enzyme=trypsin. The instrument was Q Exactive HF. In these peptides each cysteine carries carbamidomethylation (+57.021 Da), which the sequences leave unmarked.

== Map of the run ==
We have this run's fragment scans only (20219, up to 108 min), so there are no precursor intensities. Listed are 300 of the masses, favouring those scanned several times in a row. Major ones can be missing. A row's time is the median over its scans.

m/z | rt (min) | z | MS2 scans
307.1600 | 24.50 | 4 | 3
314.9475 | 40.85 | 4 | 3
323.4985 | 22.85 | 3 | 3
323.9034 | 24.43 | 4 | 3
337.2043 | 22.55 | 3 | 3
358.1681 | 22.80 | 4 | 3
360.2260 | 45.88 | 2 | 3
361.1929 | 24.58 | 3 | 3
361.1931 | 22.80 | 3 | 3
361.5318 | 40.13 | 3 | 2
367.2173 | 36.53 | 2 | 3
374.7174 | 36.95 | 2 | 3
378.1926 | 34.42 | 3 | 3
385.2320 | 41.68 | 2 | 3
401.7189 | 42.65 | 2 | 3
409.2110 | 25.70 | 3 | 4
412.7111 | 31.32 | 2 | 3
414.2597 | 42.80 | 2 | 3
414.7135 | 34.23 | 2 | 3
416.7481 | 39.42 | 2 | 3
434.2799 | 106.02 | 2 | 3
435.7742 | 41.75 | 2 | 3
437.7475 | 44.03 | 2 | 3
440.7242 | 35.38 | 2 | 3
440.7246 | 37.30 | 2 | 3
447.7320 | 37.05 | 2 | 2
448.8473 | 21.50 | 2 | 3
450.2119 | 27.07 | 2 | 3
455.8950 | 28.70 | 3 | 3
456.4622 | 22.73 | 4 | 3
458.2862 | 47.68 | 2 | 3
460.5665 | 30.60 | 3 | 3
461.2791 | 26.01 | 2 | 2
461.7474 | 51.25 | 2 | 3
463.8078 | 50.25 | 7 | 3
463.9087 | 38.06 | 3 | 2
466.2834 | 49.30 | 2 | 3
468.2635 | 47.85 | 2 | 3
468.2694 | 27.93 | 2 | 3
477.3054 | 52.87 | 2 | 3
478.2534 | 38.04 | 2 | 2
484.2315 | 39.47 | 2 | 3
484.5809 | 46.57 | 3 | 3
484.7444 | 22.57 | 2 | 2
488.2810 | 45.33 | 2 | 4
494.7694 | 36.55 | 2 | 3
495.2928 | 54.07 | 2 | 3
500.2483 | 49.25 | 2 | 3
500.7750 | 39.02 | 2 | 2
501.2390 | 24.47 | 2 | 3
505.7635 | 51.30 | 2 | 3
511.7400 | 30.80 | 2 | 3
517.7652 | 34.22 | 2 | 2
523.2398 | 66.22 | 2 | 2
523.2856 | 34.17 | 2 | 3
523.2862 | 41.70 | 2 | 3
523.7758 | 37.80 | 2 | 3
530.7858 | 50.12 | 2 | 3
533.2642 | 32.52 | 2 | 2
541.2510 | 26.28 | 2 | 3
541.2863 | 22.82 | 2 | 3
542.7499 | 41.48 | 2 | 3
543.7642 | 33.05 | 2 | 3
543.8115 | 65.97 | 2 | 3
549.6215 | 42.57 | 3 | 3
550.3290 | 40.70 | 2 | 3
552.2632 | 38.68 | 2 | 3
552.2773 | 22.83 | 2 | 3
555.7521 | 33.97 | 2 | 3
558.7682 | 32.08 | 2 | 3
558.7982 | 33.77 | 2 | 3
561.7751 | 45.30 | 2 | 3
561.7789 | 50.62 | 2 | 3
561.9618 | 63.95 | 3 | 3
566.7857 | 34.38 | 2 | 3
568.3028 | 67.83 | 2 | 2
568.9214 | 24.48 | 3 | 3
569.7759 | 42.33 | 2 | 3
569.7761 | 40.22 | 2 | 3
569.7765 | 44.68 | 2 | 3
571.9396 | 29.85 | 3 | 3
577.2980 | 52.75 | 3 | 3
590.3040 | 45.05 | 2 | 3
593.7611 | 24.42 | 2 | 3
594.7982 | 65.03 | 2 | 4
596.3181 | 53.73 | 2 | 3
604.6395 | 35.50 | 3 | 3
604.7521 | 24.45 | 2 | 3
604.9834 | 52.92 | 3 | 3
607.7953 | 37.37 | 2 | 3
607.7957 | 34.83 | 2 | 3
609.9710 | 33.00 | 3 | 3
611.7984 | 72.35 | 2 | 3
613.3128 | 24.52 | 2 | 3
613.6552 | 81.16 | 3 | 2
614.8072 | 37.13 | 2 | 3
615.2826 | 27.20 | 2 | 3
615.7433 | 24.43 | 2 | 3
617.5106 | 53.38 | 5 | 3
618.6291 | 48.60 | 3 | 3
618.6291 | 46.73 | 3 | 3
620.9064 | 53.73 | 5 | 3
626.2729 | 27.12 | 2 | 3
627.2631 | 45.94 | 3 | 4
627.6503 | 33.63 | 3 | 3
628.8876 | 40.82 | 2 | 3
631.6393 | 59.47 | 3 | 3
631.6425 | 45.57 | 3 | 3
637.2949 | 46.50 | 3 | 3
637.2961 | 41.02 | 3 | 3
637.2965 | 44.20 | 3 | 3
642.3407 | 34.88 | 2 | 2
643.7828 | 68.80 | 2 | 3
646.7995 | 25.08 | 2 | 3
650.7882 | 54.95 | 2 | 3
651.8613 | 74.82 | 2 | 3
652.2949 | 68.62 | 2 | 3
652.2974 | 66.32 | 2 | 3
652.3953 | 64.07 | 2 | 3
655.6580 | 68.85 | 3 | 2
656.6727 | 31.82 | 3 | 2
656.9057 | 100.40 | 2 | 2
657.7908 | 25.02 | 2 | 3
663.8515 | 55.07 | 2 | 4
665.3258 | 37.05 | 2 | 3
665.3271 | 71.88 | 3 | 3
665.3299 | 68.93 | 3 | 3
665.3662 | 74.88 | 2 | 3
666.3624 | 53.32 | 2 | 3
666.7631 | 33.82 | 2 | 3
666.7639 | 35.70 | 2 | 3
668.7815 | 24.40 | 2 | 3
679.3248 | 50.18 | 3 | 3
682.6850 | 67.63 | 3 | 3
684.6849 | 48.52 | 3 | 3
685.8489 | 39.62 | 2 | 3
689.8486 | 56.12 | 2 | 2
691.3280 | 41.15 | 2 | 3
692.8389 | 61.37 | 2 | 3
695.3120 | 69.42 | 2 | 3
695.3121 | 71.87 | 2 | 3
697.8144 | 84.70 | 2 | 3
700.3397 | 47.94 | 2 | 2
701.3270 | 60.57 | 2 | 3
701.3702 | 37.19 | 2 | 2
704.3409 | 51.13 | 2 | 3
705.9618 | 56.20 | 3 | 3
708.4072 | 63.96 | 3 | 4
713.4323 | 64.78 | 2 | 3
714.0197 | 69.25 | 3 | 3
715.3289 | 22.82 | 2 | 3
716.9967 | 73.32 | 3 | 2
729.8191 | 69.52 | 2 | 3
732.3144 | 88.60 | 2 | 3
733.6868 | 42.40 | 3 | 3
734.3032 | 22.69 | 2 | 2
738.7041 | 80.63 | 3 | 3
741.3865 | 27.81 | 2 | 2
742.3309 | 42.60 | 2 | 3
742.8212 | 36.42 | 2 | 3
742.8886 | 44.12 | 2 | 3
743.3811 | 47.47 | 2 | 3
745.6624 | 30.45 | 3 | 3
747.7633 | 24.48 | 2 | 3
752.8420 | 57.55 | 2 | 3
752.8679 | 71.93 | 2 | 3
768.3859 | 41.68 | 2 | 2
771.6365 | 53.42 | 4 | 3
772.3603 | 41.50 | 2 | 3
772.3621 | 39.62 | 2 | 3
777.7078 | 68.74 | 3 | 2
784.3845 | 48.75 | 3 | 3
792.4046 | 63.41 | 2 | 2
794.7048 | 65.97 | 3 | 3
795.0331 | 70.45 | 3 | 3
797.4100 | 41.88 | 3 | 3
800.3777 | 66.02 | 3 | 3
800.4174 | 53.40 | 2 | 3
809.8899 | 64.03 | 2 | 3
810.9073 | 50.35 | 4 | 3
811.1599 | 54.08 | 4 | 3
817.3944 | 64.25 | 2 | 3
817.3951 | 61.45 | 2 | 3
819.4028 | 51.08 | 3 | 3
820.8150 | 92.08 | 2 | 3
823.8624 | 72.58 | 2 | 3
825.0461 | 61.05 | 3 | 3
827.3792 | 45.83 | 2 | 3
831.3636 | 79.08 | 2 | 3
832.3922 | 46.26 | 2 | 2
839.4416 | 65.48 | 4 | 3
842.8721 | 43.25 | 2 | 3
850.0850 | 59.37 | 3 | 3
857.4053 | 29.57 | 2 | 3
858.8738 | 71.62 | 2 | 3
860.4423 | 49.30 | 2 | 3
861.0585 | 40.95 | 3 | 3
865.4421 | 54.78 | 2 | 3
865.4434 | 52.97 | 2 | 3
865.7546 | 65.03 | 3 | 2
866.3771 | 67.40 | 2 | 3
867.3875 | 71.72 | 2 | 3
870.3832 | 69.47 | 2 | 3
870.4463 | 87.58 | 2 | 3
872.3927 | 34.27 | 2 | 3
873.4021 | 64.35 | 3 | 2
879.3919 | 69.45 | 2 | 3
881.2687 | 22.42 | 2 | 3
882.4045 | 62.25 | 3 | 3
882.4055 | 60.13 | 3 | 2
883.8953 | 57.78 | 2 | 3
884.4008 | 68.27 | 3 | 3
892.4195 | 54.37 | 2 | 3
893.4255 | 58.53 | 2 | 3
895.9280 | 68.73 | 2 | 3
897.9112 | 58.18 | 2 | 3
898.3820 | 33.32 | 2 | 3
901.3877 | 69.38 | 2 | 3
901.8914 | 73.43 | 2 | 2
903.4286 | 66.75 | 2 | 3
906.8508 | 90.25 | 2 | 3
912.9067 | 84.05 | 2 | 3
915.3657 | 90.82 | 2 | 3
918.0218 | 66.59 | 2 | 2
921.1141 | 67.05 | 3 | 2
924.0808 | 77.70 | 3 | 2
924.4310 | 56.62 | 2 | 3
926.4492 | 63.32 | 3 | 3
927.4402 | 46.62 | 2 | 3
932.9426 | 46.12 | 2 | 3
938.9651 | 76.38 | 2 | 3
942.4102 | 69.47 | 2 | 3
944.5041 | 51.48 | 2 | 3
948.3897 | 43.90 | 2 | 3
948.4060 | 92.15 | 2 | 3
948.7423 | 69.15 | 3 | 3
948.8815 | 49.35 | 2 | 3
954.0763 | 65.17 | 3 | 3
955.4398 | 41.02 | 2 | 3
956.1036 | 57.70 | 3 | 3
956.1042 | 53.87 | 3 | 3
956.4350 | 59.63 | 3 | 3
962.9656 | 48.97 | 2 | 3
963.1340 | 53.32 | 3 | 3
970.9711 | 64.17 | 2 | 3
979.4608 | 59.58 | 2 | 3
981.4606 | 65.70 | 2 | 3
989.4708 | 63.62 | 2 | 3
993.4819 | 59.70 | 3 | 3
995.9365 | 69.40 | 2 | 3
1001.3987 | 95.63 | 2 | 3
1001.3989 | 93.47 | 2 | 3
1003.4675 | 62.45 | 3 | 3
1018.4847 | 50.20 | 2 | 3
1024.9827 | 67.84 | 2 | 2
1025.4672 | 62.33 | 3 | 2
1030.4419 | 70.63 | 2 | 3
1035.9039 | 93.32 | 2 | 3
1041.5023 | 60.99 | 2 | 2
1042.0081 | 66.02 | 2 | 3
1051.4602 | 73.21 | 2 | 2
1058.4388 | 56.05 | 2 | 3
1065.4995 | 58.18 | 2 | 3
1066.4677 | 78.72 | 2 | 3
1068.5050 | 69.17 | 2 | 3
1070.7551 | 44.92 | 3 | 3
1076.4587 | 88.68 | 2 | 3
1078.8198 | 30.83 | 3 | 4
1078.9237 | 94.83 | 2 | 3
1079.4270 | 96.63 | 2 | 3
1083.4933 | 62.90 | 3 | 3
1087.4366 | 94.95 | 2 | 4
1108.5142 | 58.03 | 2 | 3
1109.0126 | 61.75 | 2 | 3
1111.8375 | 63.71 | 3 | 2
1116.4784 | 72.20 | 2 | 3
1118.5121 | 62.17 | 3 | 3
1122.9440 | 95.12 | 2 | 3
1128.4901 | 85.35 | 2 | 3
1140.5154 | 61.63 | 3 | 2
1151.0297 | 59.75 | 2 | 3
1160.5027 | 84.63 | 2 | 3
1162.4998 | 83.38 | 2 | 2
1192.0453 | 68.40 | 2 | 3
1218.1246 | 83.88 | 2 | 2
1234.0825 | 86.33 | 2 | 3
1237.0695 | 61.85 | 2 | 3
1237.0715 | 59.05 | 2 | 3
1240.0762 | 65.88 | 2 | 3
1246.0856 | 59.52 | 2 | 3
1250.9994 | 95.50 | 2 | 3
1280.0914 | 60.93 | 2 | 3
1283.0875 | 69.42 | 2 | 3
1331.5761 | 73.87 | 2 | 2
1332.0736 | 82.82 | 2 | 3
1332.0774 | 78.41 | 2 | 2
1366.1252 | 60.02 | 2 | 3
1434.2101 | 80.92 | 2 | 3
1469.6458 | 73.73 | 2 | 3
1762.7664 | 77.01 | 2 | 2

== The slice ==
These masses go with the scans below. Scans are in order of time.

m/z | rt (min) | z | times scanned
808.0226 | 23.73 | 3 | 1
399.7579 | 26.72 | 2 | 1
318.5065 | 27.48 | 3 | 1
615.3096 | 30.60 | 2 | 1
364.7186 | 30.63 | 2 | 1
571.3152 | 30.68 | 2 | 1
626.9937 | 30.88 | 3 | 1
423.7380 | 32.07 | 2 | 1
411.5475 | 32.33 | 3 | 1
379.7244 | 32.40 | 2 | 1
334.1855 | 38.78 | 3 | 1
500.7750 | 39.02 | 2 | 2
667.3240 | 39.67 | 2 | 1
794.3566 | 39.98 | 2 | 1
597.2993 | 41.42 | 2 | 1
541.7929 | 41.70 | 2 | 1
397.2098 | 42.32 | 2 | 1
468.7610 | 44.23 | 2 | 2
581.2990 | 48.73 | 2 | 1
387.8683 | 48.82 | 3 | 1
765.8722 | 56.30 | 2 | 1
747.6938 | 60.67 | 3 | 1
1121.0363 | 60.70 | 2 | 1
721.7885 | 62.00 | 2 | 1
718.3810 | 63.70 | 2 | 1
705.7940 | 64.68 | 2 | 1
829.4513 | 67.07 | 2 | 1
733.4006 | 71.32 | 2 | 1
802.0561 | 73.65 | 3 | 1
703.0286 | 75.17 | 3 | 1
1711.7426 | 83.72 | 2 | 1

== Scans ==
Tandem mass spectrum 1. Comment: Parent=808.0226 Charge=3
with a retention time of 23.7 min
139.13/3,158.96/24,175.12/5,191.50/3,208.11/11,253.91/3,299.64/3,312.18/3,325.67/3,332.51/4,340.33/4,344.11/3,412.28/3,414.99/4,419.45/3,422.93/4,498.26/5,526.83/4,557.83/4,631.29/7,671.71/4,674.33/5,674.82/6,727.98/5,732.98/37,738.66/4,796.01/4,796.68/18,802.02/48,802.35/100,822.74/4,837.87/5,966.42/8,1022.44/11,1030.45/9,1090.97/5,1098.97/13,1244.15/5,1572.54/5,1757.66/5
Labelled peaks: none made
Interpretation: no confident match

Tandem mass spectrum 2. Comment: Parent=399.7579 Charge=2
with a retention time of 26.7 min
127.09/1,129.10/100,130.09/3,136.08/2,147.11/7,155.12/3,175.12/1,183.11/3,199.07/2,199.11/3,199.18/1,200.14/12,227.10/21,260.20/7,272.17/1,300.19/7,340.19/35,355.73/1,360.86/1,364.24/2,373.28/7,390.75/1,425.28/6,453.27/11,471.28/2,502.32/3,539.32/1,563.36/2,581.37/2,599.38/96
Labelled peaks: y(1) +K = 147.11, y(2) +I = 260.20, y(3) +I = 373.28, y(4) +E = 502.32, y(5) +P = 599.38, y(5)++ = 300.19, y(6)++ +K = 364.24, b(2) +AK = 200.14, b(5) +PEI = 539.32, y(1)-H2O = 129.10, y(1)-NH3 = 130.09, y(5)-H2O = 581.37, y(6)-NH3++ = 355.73, b(2)-NH3 = 183.11, p-H2O++ = 390.75, PE-CO internal = 199.11, PE internal = 227.10, PEI internal = 340.19, PEII internal = 453.27
Interpretation: AKPEIIK - near certain

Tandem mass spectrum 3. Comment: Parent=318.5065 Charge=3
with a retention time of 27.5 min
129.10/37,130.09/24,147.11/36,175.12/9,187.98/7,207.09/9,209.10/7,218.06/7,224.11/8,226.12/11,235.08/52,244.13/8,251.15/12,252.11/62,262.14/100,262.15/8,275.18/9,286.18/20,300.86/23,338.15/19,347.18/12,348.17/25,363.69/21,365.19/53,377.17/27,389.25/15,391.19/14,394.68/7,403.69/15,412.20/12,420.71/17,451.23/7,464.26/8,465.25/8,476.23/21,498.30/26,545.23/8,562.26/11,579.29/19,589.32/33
Labelled peaks: y(1) +K = 147.11, y(2) +D = 262.14, y(3) +D = 377.17, y(4) +V = 476.23, y(5) +L = 589.32, y(6)++ +H = 363.69, y(7)++ +N = 420.71, b(3) +LNH = 365.19, y(1)-H2O = 129.10, y(1)-NH3 = 130.09, y(2)-H2O = 244.13, y(7)-NH3++ = 412.20, b(3)-H2O = 347.18, b(3)-NH3 = 348.17, NH-CO internal = 224.11, HL internal = 251.15, NH internal = 252.11, NHLV internal = 464.26, HLVD internal = 465.25
Interpretation: LNHLVDDK - near certain

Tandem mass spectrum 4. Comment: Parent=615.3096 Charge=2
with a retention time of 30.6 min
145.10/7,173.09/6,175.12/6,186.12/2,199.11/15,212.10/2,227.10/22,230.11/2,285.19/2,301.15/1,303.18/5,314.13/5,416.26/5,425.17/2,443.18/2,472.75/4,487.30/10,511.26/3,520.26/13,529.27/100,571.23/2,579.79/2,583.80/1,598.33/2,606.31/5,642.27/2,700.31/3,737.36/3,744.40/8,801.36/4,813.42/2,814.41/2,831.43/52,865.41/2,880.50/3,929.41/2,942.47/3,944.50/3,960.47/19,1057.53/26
Labelled peaks: y(1) +R = 175.12, y(2) +Q = 303.18, y(3) +L = 416.26, y(4) +A = 487.30, y(6) +EQ = 744.40, y(7) +S = 831.43, y(8) +E = 960.47, y(9) +P = 1057.53, y(9)++ = 529.27, y(10)++ +T = 579.79, b(2) +AT = 173.09, y(5)-NH3 = 598.33, y(7)-H2O = 813.42, y(7)-NH3 = 814.41, y(8)-H2O = 942.47, y(9)-H2O++ = 520.26, a(2) = 145.10, p-H2O++ = 606.31, TP internal = 199.11, PE internal = 227.10, PES internal = 314.13, PESE internal = 443.18, PESEQ internal = 571.23, PESEQA internal = 642.27
Interpretation: ATPESEQALQR - near certain

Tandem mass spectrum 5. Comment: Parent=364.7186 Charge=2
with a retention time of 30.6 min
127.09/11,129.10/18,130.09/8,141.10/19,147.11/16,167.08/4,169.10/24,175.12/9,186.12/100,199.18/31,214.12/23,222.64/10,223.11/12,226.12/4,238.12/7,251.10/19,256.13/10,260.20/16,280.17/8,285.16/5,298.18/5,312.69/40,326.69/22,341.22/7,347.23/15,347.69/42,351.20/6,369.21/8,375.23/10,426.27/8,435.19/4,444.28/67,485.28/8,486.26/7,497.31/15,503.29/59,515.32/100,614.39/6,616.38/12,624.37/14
Labelled peaks: y(1) +K = 147.11, y(2) +L = 260.20, y(3) +S = 347.23, y(4) +P = 444.28, y(4)++ = 222.64, y(5) +A = 515.32, y(6) +V = 614.39, b(2) +NV = 214.12, b(3) +A = 285.16, y(1)-H2O = 129.10, y(1)-NH3 = 130.09, y(4)-H2O = 426.27, y(5)-H2O = 497.31, a(2) = 186.12, AP-CO internal = 141.10, AP internal = 169.10, APS-H2O internal = 238.12, APS internal = 256.13, PSL-H2O internal = 280.17, PSL internal = 298.18, APSL internal = 369.21
Interpretation: NVAPSLK - near certain

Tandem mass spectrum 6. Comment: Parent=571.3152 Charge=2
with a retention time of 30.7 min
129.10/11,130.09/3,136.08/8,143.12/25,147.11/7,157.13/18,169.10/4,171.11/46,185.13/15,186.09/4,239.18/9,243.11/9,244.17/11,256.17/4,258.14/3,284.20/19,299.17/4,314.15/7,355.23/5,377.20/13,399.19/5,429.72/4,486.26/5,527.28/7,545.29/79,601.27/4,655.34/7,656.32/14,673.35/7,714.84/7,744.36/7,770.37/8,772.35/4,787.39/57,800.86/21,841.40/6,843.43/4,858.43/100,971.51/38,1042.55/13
Labelled peaks: y(1) +K = 147.11, y(3) +TE = 377.20, y(5) +PA = 545.29, y(6) +Q = 673.35, y(7) +N = 787.39, y(8) +A = 858.43, y(8)++ = 429.72, y(9) +I = 971.51, y(9)++ = 486.26, y(10) +A = 1042.55, b(2) +VA = 171.11, b(3) +I = 284.20, b(4) +A = 355.23, y(1)-H2O = 129.10, y(1)-NH3 = 130.09, y(2)-H2O = 258.14, y(5)-H2O = 527.28, y(6)-H2O = 655.34, y(6)-NH3 = 656.32, y(7)-NH3 = 770.37, y(8)-NH3 = 841.40, a(2) = 143.12, AI-CO internal = 157.13, PA internal = 169.10, AI internal = 185.13, AN internal = 186.09, NQ internal = 243.11, AIA internal = 256.17, IAN internal = 299.17, ANQ internal = 314.15, PATE internal = 399.19
Interpretation: VAIANQPATEK - near certain

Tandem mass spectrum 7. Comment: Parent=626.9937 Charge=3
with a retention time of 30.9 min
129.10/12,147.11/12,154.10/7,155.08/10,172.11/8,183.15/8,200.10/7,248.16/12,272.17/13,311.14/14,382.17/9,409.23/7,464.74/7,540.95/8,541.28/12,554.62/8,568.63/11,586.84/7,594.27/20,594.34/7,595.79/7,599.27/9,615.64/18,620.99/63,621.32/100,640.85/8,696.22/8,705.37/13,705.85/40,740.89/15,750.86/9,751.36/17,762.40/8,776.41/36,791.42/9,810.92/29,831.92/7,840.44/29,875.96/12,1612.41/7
Labelled peaks: y(1) +K = 147.11, y(2) +T = 248.16, y(7) = 791.42, y(8)++ +H = 464.74, y(11)++ +RPV = 640.85, y(12)++ +E = 705.37, y(13)++ +A = 740.89, y(14)++ +A = 776.41, y(15)++ +Q = 840.44, y(16)++ +A = 875.96, b(2) +QA = 200.10, y(1)-H2O = 129.10, y(15)-NH3++ = 831.92, b(3)-NH3 = 311.14, b(4)-NH3 = 382.17, b(14)-H2O++ = 750.86, b(14)-NH3++ = 751.36, a(2) = 172.11, p-H2O+++ = 620.99, p-NH3+++ = 621.32
Interpretation: QAQAAERPVHEATELTK - near certain

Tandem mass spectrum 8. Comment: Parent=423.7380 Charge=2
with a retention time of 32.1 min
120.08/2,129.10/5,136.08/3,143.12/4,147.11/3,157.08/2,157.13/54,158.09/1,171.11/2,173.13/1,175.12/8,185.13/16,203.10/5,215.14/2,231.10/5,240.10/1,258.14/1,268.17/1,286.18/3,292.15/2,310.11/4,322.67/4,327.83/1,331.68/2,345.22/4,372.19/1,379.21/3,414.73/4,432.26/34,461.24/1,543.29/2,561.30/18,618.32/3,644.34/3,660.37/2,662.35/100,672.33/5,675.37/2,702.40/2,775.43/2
Labelled peaks: y(1) +R = 175.12, y(3) +GL = 345.22, y(4) +S = 432.26, y(5) +E = 561.30, y(6) +T = 662.35, y(6)++ = 331.68, y(7) +I = 775.43, b(2) +AI = 185.13, b(3) +T = 286.18, y(1)-NH3 = 158.09, y(5)-H2O = 543.29, y(6)-H2O = 644.34, y(6)-H2O++ = 322.67, y(7)-H2O++ = 379.21, b(3)-H2O = 268.17, a(2) = 157.13, p-H2O++ = 414.73, GL-CO internal = 143.12, GL internal = 171.11, TE-CO internal = 203.10, IT internal = 215.14, TE internal = 231.10, SGL internal = 258.14
Interpretation: AITESGLR - near certain

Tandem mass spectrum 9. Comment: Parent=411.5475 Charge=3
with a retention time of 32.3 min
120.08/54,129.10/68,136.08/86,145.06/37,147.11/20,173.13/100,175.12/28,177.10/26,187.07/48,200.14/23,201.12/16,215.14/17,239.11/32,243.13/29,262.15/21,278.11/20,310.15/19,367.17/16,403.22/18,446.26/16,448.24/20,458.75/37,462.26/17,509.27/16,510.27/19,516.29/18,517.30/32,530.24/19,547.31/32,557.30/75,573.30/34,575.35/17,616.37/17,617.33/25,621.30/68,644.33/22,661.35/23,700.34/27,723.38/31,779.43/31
Labelled peaks: y(4) = 446.26, y(5) +A = 517.30, y(6) +V = 616.37, y(7) +Y = 779.43, y(8)++ +H = 458.75, y(9)++ +T = 509.27, y(11)++ +GA = 573.30, b(2) +SG = 145.06, y(2)-H2O = 187.07, ATH internal = 310.15, GATH internal = 367.17, immonium Y = 136.08
Interpretation: SGATHYVAKLEG - near certain

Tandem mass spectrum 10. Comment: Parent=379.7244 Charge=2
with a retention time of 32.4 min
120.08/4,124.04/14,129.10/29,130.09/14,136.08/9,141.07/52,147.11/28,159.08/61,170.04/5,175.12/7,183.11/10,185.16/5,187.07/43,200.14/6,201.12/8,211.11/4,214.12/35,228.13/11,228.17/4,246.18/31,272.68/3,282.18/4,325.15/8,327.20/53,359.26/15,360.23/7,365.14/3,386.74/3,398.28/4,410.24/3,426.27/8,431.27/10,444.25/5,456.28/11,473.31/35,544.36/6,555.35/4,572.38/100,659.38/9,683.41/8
Labelled peaks: y(1) +K = 147.11, y(2) +V = 246.18, y(3) +L = 359.26, y(4) +N = 473.31, y(5) +V = 572.38, b(2) +GE = 187.07, y(1)-H2O = 129.10, y(1)-NH3 = 130.09, y(2)-H2O = 228.17, y(4)-NH3 = 456.28, y(5)-NH3 = 555.35, y(6)-H2O = 683.41, a(2) = 159.08, NL-CO internal = 200.14, VN internal = 214.12, NL internal = 228.13, VNL internal = 327.20, VNLV internal = 426.27
Interpretation: GEVNLVK - near certain

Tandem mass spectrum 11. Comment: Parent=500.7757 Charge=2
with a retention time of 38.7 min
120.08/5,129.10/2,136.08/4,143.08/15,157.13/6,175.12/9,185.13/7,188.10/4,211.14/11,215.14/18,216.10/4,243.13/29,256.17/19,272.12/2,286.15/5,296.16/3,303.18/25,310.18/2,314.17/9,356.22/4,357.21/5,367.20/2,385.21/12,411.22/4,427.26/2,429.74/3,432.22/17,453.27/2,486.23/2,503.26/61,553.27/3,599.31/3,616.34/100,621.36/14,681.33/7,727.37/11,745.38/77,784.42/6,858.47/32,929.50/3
Labelled peaks: y(1) +R = 175.12, y(2) +Q = 303.18, y(3) +E = 432.22, y(4) +A = 503.26, y(5) +L = 616.34, y(6) +E = 745.38, y(7) +L = 858.47, y(7)++ = 429.74, y(8) +A = 929.50, b(2) +AA = 143.08, b(3) +L = 256.17, b(4) +E = 385.21, y(2)-NH3 = 286.15, y(4)-NH3 = 486.23, y(5)-NH3 = 599.31, y(6)-H2O = 727.37, b(4)-H2O = 367.20, a(4) = 357.21, AL-CO internal = 157.13, AL internal = 185.13, LE-CO internal = 215.14, LE internal = 243.13, ALE-H2O internal = 296.16, ALE internal = 314.17, LEL internal = 356.22, ALEL internal = 427.26
Interpretation: AALELAEQR - near certain

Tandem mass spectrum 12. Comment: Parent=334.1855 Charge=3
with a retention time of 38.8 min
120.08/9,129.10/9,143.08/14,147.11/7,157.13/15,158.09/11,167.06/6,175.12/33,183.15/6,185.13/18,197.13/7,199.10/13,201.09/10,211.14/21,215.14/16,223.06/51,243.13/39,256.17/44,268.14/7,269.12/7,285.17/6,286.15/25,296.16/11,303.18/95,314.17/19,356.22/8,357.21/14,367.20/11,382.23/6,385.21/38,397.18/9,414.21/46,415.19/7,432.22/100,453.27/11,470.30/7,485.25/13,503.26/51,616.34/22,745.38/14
The same neutral mass as scan 11, in a different charge state and at about the same time. Recurring here: that scan's b(3), b(4), y(1), y(2), y(3), y(4), y(5) and y(6).
Labelled peaks: y(1) +R = 175.12, y(2) +Q = 303.18, y(3) +E = 432.22, y(4) +A = 503.26, y(5) +L = 616.34, y(6) +E = 745.38, b(2) +AA = 143.08, b(3) +L = 256.17, b(4) +E = 385.21, y(1)-NH3 = 158.09, y(2)-H2O = 285.17, y(2)-NH3 = 286.15, y(3)-H2O = 414.21, y(3)-NH3 = 415.19, y(4)-H2O = 485.25, b(4)-H2O = 367.20, a(4) = 357.21, AL-CO internal = 157.13, AL internal = 185.13, AE internal = 201.09, LE-CO internal = 215.14, LE internal = 243.13, ALE-H2O internal = 296.16, ALE internal = 314.17, LEL internal = 356.22
Interpretation: AALELAEQR - near certain

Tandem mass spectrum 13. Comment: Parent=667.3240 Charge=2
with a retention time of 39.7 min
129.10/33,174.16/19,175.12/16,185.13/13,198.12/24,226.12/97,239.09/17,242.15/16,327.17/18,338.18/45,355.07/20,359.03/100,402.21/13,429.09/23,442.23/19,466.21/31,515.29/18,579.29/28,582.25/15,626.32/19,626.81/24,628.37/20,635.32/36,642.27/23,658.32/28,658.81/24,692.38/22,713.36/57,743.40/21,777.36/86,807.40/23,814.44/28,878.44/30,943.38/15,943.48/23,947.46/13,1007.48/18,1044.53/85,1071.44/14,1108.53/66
Labelled peaks: y(1) +R = 175.12, y(4) +GSM[Oxidation] = 466.21, y(5) +I = 579.29, y(6) +I = 692.38, y(7) +D = 807.40, y(8) +A = 878.44, y(9) +E = 1007.48, y(10) +T = 1108.53, b(2) +PQ = 226.12, b(3) +T = 327.17, b(6) +EAD = 642.27, y(4)-CH4SO = 402.21, y(5)-CH4SO = 515.29, y(6)-CH4SO = 628.37, y(6)-NH3++ = 338.18, y(7)-CH4SO = 743.40, y(8)-CH4SO = 814.44, y(9)-CH4SO = 943.48, y(10)-CH4SO = 1044.53, a(2) = 198.12, p-CH4SO++ = 635.32, p-H2O++ = 658.32, p-NH3++ = 658.81
Interpretation: PQTEADIIGSM[Oxidation]R - near certain

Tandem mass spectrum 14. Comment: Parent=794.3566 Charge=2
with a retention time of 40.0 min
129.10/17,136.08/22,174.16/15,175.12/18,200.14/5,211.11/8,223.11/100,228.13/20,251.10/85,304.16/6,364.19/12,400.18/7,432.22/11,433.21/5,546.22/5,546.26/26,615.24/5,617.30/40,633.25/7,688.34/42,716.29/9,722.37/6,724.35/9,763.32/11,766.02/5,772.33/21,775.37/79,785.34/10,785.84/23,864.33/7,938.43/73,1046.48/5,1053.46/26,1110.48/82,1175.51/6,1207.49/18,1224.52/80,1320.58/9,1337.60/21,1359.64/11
Labelled peaks: y(1) +R = 175.12, y(2) +E = 304.16, y(3) +Q = 432.22, y(4) +N = 546.26, y(5) +A = 617.30, y(6) +A = 688.34, y(7) +S = 775.37, y(8) +Y = 938.43, y(9) +D = 1053.46, y(10) +G = 1110.48, y(11) +N = 1224.52, y(12) +L = 1337.60, b(2) +SY = 251.10, b(3) +L = 364.19, y(11)-NH3 = 1207.49, y(12)-NH3 = 1320.58, b(6)-NH3 = 633.25, a(2) = 223.11, p-H2O++ = 785.34, p-NH3++ = 785.84, LN-CO internal = 200.14, LN internal = 228.13, LNGD internal = 400.18, immonium Y = 136.08
Interpretation: SYLNGDYSAANQER - near certain

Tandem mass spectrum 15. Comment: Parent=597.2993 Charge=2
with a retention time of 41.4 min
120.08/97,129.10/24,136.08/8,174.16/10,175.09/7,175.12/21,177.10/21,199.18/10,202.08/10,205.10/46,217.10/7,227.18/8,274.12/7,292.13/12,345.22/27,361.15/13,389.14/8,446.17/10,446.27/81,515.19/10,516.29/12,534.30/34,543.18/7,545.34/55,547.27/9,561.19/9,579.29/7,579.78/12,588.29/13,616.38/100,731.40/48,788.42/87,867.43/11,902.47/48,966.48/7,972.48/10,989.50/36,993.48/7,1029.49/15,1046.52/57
Labelled peaks: y(1) +R = 175.12, y(3) +GL = 345.22, y(5) +IS = 545.34, y(6) +A = 616.38, y(7) +D = 731.40, y(8) +G = 788.42, y(9) +N = 902.47, y(10) +S = 989.50, y(11) +G = 1046.52, b(2) +FG = 205.10, b(3) +S = 292.13, y(10)-NH3 = 972.48, y(11)-NH3 = 1029.49, b(3)-H2O = 274.12, b(4)-NH3 = 389.14, b(5)-NH3 = 446.17, b(6)-NH3 = 561.19, a(2) = 177.10, p-H2O++ = 588.29, SN internal = 202.08, immonium F = 120.08
Interpretation: FGSNGDAISGLR - near certain

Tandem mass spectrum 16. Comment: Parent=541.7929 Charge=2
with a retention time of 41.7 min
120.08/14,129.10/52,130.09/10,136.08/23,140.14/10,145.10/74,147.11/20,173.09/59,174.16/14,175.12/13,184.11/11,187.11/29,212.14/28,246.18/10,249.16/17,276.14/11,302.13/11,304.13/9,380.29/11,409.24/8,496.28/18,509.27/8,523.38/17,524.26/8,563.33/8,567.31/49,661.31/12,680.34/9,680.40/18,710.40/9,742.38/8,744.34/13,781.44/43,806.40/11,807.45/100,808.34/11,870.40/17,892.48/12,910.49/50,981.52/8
Labelled peaks: y(1) +K = 147.11, y(2) +V = 246.18, y(3) +Y = 409.24, y(4) +S = 496.28, y(5) +A = 567.31, y(6) +I = 680.40, y(7) +T = 781.44, y(8) +E = 910.49, y(9) +A = 981.52, b(2) +TA = 173.09, b(3) +E = 302.13, y(1)-H2O = 129.10, y(1)-NH3 = 130.09, y(8)-H2O = 892.48, a(2) = 145.10, immonium Y = 136.08
Interpretation: TAETIASYVK - very likely

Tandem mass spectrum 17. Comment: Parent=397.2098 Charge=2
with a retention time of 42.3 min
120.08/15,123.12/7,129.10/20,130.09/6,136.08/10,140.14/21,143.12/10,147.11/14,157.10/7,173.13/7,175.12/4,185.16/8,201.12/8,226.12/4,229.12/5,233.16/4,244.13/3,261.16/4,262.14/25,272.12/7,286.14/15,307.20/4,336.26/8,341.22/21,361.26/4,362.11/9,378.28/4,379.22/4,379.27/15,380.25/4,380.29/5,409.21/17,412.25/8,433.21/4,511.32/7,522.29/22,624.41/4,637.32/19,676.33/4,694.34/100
Labelled peaks: y(1) +K = 147.11, y(2) +D = 262.14, y(3) +F = 409.21, y(4) +L = 522.29, y(5) +D = 637.32, y(6) +G = 694.34, b(2) +VG = 157.10, b(3) +D = 272.12, y(1)-NH3 = 130.09, y(6)-H2O = 676.33, a(2) = 129.10, a(3) = 244.13, DL-CO internal = 201.12, DL internal = 229.12, LF-CO internal = 233.16, LF internal = 261.16, GDL internal = 286.14, GDLF internal = 433.21, immonium F = 120.08
Interpretation: VGDLFDK - near certain

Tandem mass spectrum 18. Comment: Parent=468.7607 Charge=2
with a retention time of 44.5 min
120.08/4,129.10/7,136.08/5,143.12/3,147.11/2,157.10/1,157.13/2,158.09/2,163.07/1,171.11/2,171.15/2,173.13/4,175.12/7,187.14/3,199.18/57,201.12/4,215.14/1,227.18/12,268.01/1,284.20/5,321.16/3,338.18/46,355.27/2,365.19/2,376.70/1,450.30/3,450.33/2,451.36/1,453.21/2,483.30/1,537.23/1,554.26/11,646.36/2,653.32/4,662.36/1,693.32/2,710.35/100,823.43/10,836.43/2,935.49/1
Labelled peaks: y(1) +R = 175.12, y(2) +Y = 338.18, y(3) +D = 453.21, y(4) +T = 554.26, y(5) +V = 653.32, y(6) +G = 710.35, y(7) +L = 823.43, b(2) +LL = 227.18, b(3) +G = 284.20, y(1)-NH3 = 158.09, y(2)-NH3 = 321.16, y(4)-NH3 = 537.23, y(6)-NH3 = 693.32, a(2) = 199.18, GV-CO internal = 129.10, LG-CO internal = 143.12, GV internal = 157.10, LG internal = 171.11, VT-CO internal = 173.13, VT internal = 201.12, immonium Y = 136.08
Interpretation: LLGVTDYR - toss-up; LIGVTDYR - toss-up
Mass alone cannot separate the I and L versions.

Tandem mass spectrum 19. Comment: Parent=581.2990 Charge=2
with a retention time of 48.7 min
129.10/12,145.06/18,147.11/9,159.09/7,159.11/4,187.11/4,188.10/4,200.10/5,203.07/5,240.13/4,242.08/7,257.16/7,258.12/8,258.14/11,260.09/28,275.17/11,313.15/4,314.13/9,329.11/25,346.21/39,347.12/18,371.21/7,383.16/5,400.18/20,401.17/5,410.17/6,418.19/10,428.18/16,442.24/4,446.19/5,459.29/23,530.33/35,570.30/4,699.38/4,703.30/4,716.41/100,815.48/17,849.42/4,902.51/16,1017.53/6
Labelled peaks: y(1) +K = 147.11, y(2) +Q = 275.17, y(3) +A = 346.21, y(4) +I = 459.29, y(5) +A = 530.33, y(6) +W = 716.41, y(7) +V = 815.48, y(8) +S = 902.51, y(9) +D = 1017.53, b(2) +SG = 145.06, b(3) +D = 260.09, b(4) +S = 347.12, b(5) +V = 446.19, b(7) +WA = 703.30, y(1)-H2O = 129.10, y(2)-H2O = 257.16, y(2)-NH3 = 258.14, y(6)-NH3 = 699.38, b(3)-H2O = 242.08, b(4)-H2O = 329.11, b(5)-H2O = 428.18, a(5) = 418.19, SV-CO internal = 159.11, SV internal = 187.11, AQ internal = 200.10, DS internal = 203.07, WA internal = 258.12, WAI internal = 371.21, WAIA internal = 442.24, immonium W = 159.09
Interpretation: SGDSVWAIAQK - near certain

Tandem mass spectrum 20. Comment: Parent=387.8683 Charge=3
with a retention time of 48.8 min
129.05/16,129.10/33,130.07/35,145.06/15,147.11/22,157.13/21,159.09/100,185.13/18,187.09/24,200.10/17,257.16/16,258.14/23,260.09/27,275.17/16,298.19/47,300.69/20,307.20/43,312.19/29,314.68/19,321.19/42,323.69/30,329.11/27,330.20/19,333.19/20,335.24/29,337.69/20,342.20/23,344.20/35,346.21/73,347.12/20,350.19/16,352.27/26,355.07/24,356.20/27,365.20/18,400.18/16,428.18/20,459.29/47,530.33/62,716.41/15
The same neutral mass as scan 19, at another charge and at about the same time. Shared peaks include that scan's b(3), b(4), y(1), y(2), y(3), y(4), y(5) and y(6).
Labelled peaks: y(1) +K = 147.11, y(2) +Q = 275.17, y(3) +A = 346.21, y(4) +I = 459.29, y(5) +A = 530.33, y(6) +W = 716.41, b(2) +SG = 145.06, b(3) +D = 260.09, b(4) +S = 347.12, y(1)-H2O = 129.10, y(2)-H2O = 257.16, y(2)-NH3 = 258.14, y(6)-NH3++ = 350.19, b(4)-H2O = 329.11, b(5)-H2O = 428.18, AI-CO internal = 157.13, AI internal = 185.13, AQ internal = 200.10, immonium W = 159.09
Interpretation: SGDSVWAIAQK - near certain

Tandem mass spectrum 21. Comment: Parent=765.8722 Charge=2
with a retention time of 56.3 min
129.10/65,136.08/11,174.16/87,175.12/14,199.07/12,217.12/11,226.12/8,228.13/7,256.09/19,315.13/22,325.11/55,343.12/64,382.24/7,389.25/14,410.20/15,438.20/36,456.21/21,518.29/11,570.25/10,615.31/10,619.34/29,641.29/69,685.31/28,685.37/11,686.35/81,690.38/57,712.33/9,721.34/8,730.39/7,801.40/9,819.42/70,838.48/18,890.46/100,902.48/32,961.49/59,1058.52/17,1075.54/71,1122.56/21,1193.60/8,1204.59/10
Labelled peaks: y(1) +R = 175.12, y(3) +TL = 389.25, y(4) +E = 518.29, y(5) +T = 619.34, y(6) +A = 690.38, y(7) +E = 819.42, y(8) +A = 890.46, y(9) +A = 961.49, y(10) +N = 1075.54, b(2) +TN[Ammonia-loss] = 199.07, b(3) +G = 256.09, b(4) +S = 343.12, b(5) +L = 456.21, b(6) +N = 570.25, b(7) +A = 641.29, b(8) +A = 712.33, y(7)-H2O = 801.40, y(10)-NH3 = 1058.52, b(4)-H2O = 325.11, b(5)-H2O = 438.20, a(4) = 315.13, LN internal = 228.13
Interpretation: TN[Ammonia-loss]GSLNAAEATETLR - likely

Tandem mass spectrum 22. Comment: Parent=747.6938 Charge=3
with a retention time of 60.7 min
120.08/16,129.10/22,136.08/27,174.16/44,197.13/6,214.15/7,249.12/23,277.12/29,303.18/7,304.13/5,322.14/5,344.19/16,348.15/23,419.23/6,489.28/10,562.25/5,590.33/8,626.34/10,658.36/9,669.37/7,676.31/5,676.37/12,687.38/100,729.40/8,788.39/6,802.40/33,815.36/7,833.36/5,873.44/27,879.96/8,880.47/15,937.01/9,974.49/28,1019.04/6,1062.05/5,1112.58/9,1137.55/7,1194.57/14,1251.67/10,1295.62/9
Labelled peaks: y(3) +AGR = 303.18, y(5) +SV = 489.28, y(6) +T = 590.33, y(7) +P = 687.38, y(7)++ = 344.19, y(8) +D = 802.40, y(9) +A = 873.44, y(10) +T = 974.49, y(11) +Y = 1137.55, y(12) +G = 1194.57, y(13) +T = 1295.62, b(2) +FE = 277.12, b(3) +A = 348.15, b(5) +VD = 562.25, b(8) +SPS = 833.36, y(7)-H2O = 669.37, b(8)-H2O = 815.36, a(2) = 249.12, TGY-H2O internal = 304.13, TGY internal = 322.14, immonium F = 120.08, immonium Y = 136.08
Interpretation: FEAVDSPSITGYTADPTSVAGR - near certain

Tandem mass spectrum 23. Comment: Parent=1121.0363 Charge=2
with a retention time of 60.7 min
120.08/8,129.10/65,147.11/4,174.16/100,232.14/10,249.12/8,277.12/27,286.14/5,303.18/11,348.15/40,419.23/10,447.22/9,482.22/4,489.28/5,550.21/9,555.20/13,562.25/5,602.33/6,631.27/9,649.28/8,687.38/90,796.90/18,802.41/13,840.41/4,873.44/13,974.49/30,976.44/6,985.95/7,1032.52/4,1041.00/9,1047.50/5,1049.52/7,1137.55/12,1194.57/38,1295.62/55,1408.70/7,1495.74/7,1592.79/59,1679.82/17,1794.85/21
Same neutral mass as scan 22, at another charge and at about the same time. Recurring here: scan 22's y(5), y(7), y(8), y(9), y(10), y(11), y(12) and y(13).
Labelled peaks: y(2) +GR = 232.14, y(3) +A = 303.18, y(5) +SV = 489.28, y(7) +PT = 687.38, y(8) +D = 802.41, y(9) +A = 873.44, y(10) +T = 974.49, y(11) +Y = 1137.55, y(12) +G = 1194.57, y(13) +T = 1295.62, y(14) +I = 1408.70, y(15) +S = 1495.74, y(16) +P = 1592.79, y(16)++ = 796.90, y(17) +S = 1679.82, y(17)++ = 840.41, y(18) +D = 1794.85, b(2) +FE = 277.12, b(3) +A = 348.15, b(4) +V = 447.22, b(5) +D = 562.25, b(6) +S = 649.28, b(10) = 1047.50, b(6)-H2O = 631.27, a(2) = 249.12, a(4) = 419.23, AVD internal = 286.14, immonium F = 120.08
Interpretation: FEAVDSPSITGYTADPTSVAGR - near certain

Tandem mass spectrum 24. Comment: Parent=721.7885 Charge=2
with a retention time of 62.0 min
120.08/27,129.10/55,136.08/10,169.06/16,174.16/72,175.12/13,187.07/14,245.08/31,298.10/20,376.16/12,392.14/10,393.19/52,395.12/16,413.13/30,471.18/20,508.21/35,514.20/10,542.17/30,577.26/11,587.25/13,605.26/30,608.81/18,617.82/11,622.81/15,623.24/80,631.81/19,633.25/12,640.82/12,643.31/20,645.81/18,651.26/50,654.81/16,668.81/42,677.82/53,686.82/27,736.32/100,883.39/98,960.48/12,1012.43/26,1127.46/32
Labelled peaks: y(1) +R = 175.12, y(2) +W[Dioxidation] = 393.19, y(3) +D = 508.21, y(4) +D = 623.24, y(5) +L = 736.32, y(6) +F = 883.39, y(7) +E = 1012.43, y(8) +D = 1127.46, b(2) +EG = 187.07, y(2)-NH3 = 376.16, b(2)-H2O = 169.06, b(3)-H2O = 298.10, b(4)-H2O = 413.13, b(5)-H2O = 542.17, ED internal = 245.08, DEF internal = 392.14, immonium F = 120.08
Interpretation: EGEDEFLDDW[Dioxidation]R - very likely

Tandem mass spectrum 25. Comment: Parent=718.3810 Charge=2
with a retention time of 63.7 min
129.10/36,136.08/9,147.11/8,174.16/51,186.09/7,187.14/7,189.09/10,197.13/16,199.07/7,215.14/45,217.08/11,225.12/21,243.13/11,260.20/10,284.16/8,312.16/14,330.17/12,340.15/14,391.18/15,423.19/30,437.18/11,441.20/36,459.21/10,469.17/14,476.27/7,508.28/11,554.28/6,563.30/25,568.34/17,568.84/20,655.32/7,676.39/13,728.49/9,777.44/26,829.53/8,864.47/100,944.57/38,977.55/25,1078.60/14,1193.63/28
Labelled peaks: y(1) +K = 147.11, y(2) +L = 260.20, y(4) +SE = 476.27, y(5) +S = 563.30, y(6) +L = 676.39, y(7) +T = 777.44, y(8) +S = 864.47, y(9) +L = 977.55, y(10) +T = 1078.60, y(11) +D = 1193.63, b(2) +EL = 243.13, b(4) +DT = 459.21, y(1)-H2O = 129.10, b(2)-H2O = 225.12, b(3)-H2O = 340.15, b(4)-H2O = 441.20, b(5)-H2O = 554.28, a(2) = 215.14, a(3) = 330.17, ST internal = 189.09, DT-H2O internal = 199.07, DT internal = 217.08
Interpretation: ELDTLSTLSSELK - near certain

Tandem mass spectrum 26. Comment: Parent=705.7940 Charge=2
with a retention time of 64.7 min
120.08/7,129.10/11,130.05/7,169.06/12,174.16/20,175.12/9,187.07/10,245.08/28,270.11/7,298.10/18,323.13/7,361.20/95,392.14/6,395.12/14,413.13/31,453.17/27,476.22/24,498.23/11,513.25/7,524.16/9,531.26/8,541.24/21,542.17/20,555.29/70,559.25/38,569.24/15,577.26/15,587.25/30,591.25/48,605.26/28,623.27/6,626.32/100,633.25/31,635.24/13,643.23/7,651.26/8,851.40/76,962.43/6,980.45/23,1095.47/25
Compared with scan 24, the neutral mass is about 31.99 Da lighter. Recurring here: scan 24's b(2) and y(1). Moved by the same mass: that scan's y(2) to 361.20, y(3) to 476.22, y(4) to 591.25, y(6) to 851.40, y(7) to 980.45.
Labelled peaks: y(1) +R = 175.12, y(2) +W = 361.20, y(3) +D = 476.22, y(4) +D = 591.25, y(6) +FL = 851.40, y(7) +E = 980.45, y(8) +D = 1095.47, b(2) +EG = 187.07, y(7)-H2O = 962.43, b(2)-H2O = 169.06, b(3)-H2O = 298.10, b(4)-H2O = 413.13, b(5)-H2O = 542.17, ED internal = 245.08, DEF internal = 392.14, immonium F = 120.08
Interpretation: EGEDEFLDDWR - near certain

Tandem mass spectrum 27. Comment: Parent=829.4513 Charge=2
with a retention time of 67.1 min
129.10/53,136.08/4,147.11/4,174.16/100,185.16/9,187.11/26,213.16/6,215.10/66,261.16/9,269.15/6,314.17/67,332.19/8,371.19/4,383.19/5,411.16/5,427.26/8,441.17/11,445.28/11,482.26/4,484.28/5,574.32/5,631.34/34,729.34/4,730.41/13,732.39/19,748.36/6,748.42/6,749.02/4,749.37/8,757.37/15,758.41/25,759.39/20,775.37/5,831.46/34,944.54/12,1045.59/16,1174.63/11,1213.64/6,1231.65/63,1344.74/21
Labelled peaks: y(1) +K = 147.11, y(2) +N = 261.16, y(3) +A = 332.19, y(4) +L = 445.28, y(5) +E = 574.32, y(6) +G = 631.34, y(7) +V = 730.41, y(8) +T = 831.46, y(9) +I = 944.54, y(10) +T = 1045.59, y(11) +E = 1174.63, y(12) +G = 1231.65, y(13) +I = 1344.74, b(2) +DV = 215.10, b(3) +V = 314.17, b(4) +I = 427.26, b(5) +G = 484.28, b(12) = 1213.64, y(1)-H2O = 129.10, a(2) = 187.11, VI-CO internal = 185.16, VI internal = 213.16, GELA internal = 371.19
Interpretation: DVVIGETITVGELANK - near certain

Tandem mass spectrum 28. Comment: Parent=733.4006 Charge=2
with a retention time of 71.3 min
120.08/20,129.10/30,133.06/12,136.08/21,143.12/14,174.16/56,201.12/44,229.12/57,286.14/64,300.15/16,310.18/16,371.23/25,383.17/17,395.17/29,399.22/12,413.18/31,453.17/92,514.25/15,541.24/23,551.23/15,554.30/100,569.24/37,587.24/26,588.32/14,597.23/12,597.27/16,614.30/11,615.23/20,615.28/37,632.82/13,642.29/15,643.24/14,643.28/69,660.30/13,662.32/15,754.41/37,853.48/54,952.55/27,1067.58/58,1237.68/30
Labelled peaks: y(2) +YK = 310.18, y(4) +PF = 554.30, y(6) +SL = 754.41, y(7) +V = 853.48, y(8) +V = 952.55, y(9) +D = 1067.58, y(11) +GI = 1237.68, b(2) +VE = 229.12, b(3) +G = 286.14, b(4) +I = 399.22, b(5) +D = 514.25, y(1)-H2O = 129.10, a(2) = 201.12, a(4) = 371.23, EGI internal = 300.15, immonium F = 120.08, immonium Y = 136.08
Interpretation: VEGIDVVSLPFYK - near certain

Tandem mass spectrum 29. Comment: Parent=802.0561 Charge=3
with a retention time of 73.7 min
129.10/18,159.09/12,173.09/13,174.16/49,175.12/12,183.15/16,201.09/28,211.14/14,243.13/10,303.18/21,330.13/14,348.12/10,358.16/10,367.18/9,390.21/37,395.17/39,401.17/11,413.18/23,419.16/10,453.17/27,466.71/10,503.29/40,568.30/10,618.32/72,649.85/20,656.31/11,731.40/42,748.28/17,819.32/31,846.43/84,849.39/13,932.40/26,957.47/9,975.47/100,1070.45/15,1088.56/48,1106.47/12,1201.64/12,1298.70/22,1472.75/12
Labelled peaks: y(1) +R = 175.12, y(3) +GA = 303.18, y(4) +S = 390.21, y(5) +L = 503.29, y(6) +D = 618.32, y(7) +I = 731.40, y(8) +D = 846.43, y(9) +E = 975.47, y(10) +L = 1088.56, y(11) +L = 1201.64, y(12) +P = 1298.70, y(12)++ = 649.85, y(14) +SS = 1472.75, b(2) +AE = 201.09, b(3) +E = 330.13, b(4) +A = 401.17, b(7) +AEM[Oxidation] = 748.28, b(8) +A = 819.32, b(9) +I = 932.40, b(11) +SS = 1106.47, y(9)-H2O = 957.47, a(2) = 173.09, PL-CO internal = 183.15, PL internal = 211.14, LE internal = 243.13, AEM[Oxidation] internal = 348.12, LED internal = 358.16, AAEM[Oxidation] internal = 419.16, PLLED internal = 568.30
Interpretation: AEEAAEM[Oxidation]AISSPLLEDIDLSGAR - near certain

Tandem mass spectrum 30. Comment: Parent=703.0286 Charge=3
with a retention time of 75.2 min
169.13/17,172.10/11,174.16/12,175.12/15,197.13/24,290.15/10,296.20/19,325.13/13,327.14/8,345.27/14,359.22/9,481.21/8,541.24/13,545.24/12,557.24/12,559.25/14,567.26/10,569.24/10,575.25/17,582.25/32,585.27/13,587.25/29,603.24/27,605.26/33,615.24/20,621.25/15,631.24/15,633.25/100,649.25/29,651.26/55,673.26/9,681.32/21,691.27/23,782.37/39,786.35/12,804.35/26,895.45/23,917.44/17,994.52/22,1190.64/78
Labelled peaks: y(1) +R = 175.12, y(2) +D = 290.15, y(4) +YE = 582.25, y(5) +V = 681.32, y(6) +T = 782.37, y(7) +I = 895.45, y(8) +V = 994.52, y(10) +PV = 1190.64, b(7) = 691.27, b(8) +I = 804.35, b(9) +I = 917.44, b(7)-H2O = 673.26, b(8)-H2O = 786.35, PVV internal = 296.20
Interpretation: TADQAGM[Oxidation]IIPVVITVYEDR - near certain

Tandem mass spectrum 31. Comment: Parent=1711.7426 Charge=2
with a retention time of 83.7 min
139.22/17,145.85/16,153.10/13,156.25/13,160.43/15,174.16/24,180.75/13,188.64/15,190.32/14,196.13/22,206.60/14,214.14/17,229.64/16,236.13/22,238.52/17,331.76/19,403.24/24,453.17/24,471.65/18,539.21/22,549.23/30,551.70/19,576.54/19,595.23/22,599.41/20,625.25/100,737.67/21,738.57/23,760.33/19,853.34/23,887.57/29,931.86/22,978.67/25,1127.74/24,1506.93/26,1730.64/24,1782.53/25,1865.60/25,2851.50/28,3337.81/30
Labelled peaks: none made
Interpretation: no peptide assigned

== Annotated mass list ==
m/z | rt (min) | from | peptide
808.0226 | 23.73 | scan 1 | no label
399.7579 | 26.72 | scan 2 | AKPEIIK
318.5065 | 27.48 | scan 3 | LNHLVDDK
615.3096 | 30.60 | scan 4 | ATPESEQALQR
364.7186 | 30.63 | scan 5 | NVAPSLK
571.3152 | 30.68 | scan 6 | VAIANQPATEK
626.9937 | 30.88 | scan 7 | QAQAAERPVHEATELTK
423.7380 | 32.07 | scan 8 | AITESGLR
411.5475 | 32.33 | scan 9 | SGATHYVAKLEG
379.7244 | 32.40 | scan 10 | GEVNLVK
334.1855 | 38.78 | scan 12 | AALELAEQR
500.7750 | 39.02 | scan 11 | AALELAEQR
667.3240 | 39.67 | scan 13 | PQTEADIIGSM[Oxidation]R
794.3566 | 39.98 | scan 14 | SYLNGDYSAANQER
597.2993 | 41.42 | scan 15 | FGSNGDAISGLR
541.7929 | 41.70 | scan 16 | TAETIASYVK
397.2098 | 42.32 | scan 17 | VGDLFDK
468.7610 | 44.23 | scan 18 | LLGVTDYR (I or L uncertain)
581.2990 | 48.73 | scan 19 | SGDSVWAIAQK
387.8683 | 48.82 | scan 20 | SGDSVWAIAQK
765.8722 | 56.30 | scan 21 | TN[Ammonia-loss]GSLNAAEATETLR (uncertain)
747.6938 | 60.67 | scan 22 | FEAVDSPSITGYTADPTSVAGR
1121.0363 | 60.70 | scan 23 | FEAVDSPSITGYTADPTSVAGR
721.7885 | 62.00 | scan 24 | EGEDEFLDDW[Dioxidation]R
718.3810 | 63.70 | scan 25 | ELDTLSTLSSELK
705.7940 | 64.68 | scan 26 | EGEDEFLDDWR
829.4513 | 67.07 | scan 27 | DVVIGETITVGELANK
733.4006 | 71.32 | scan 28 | VEGIDVVSLPFYK
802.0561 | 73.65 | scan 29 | AEEAAEM[Oxidation]AISSPLLEDIDLSGAR
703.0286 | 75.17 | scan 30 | TADQAGM[Oxidation]IIPVVITVYEDR
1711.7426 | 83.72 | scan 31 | no label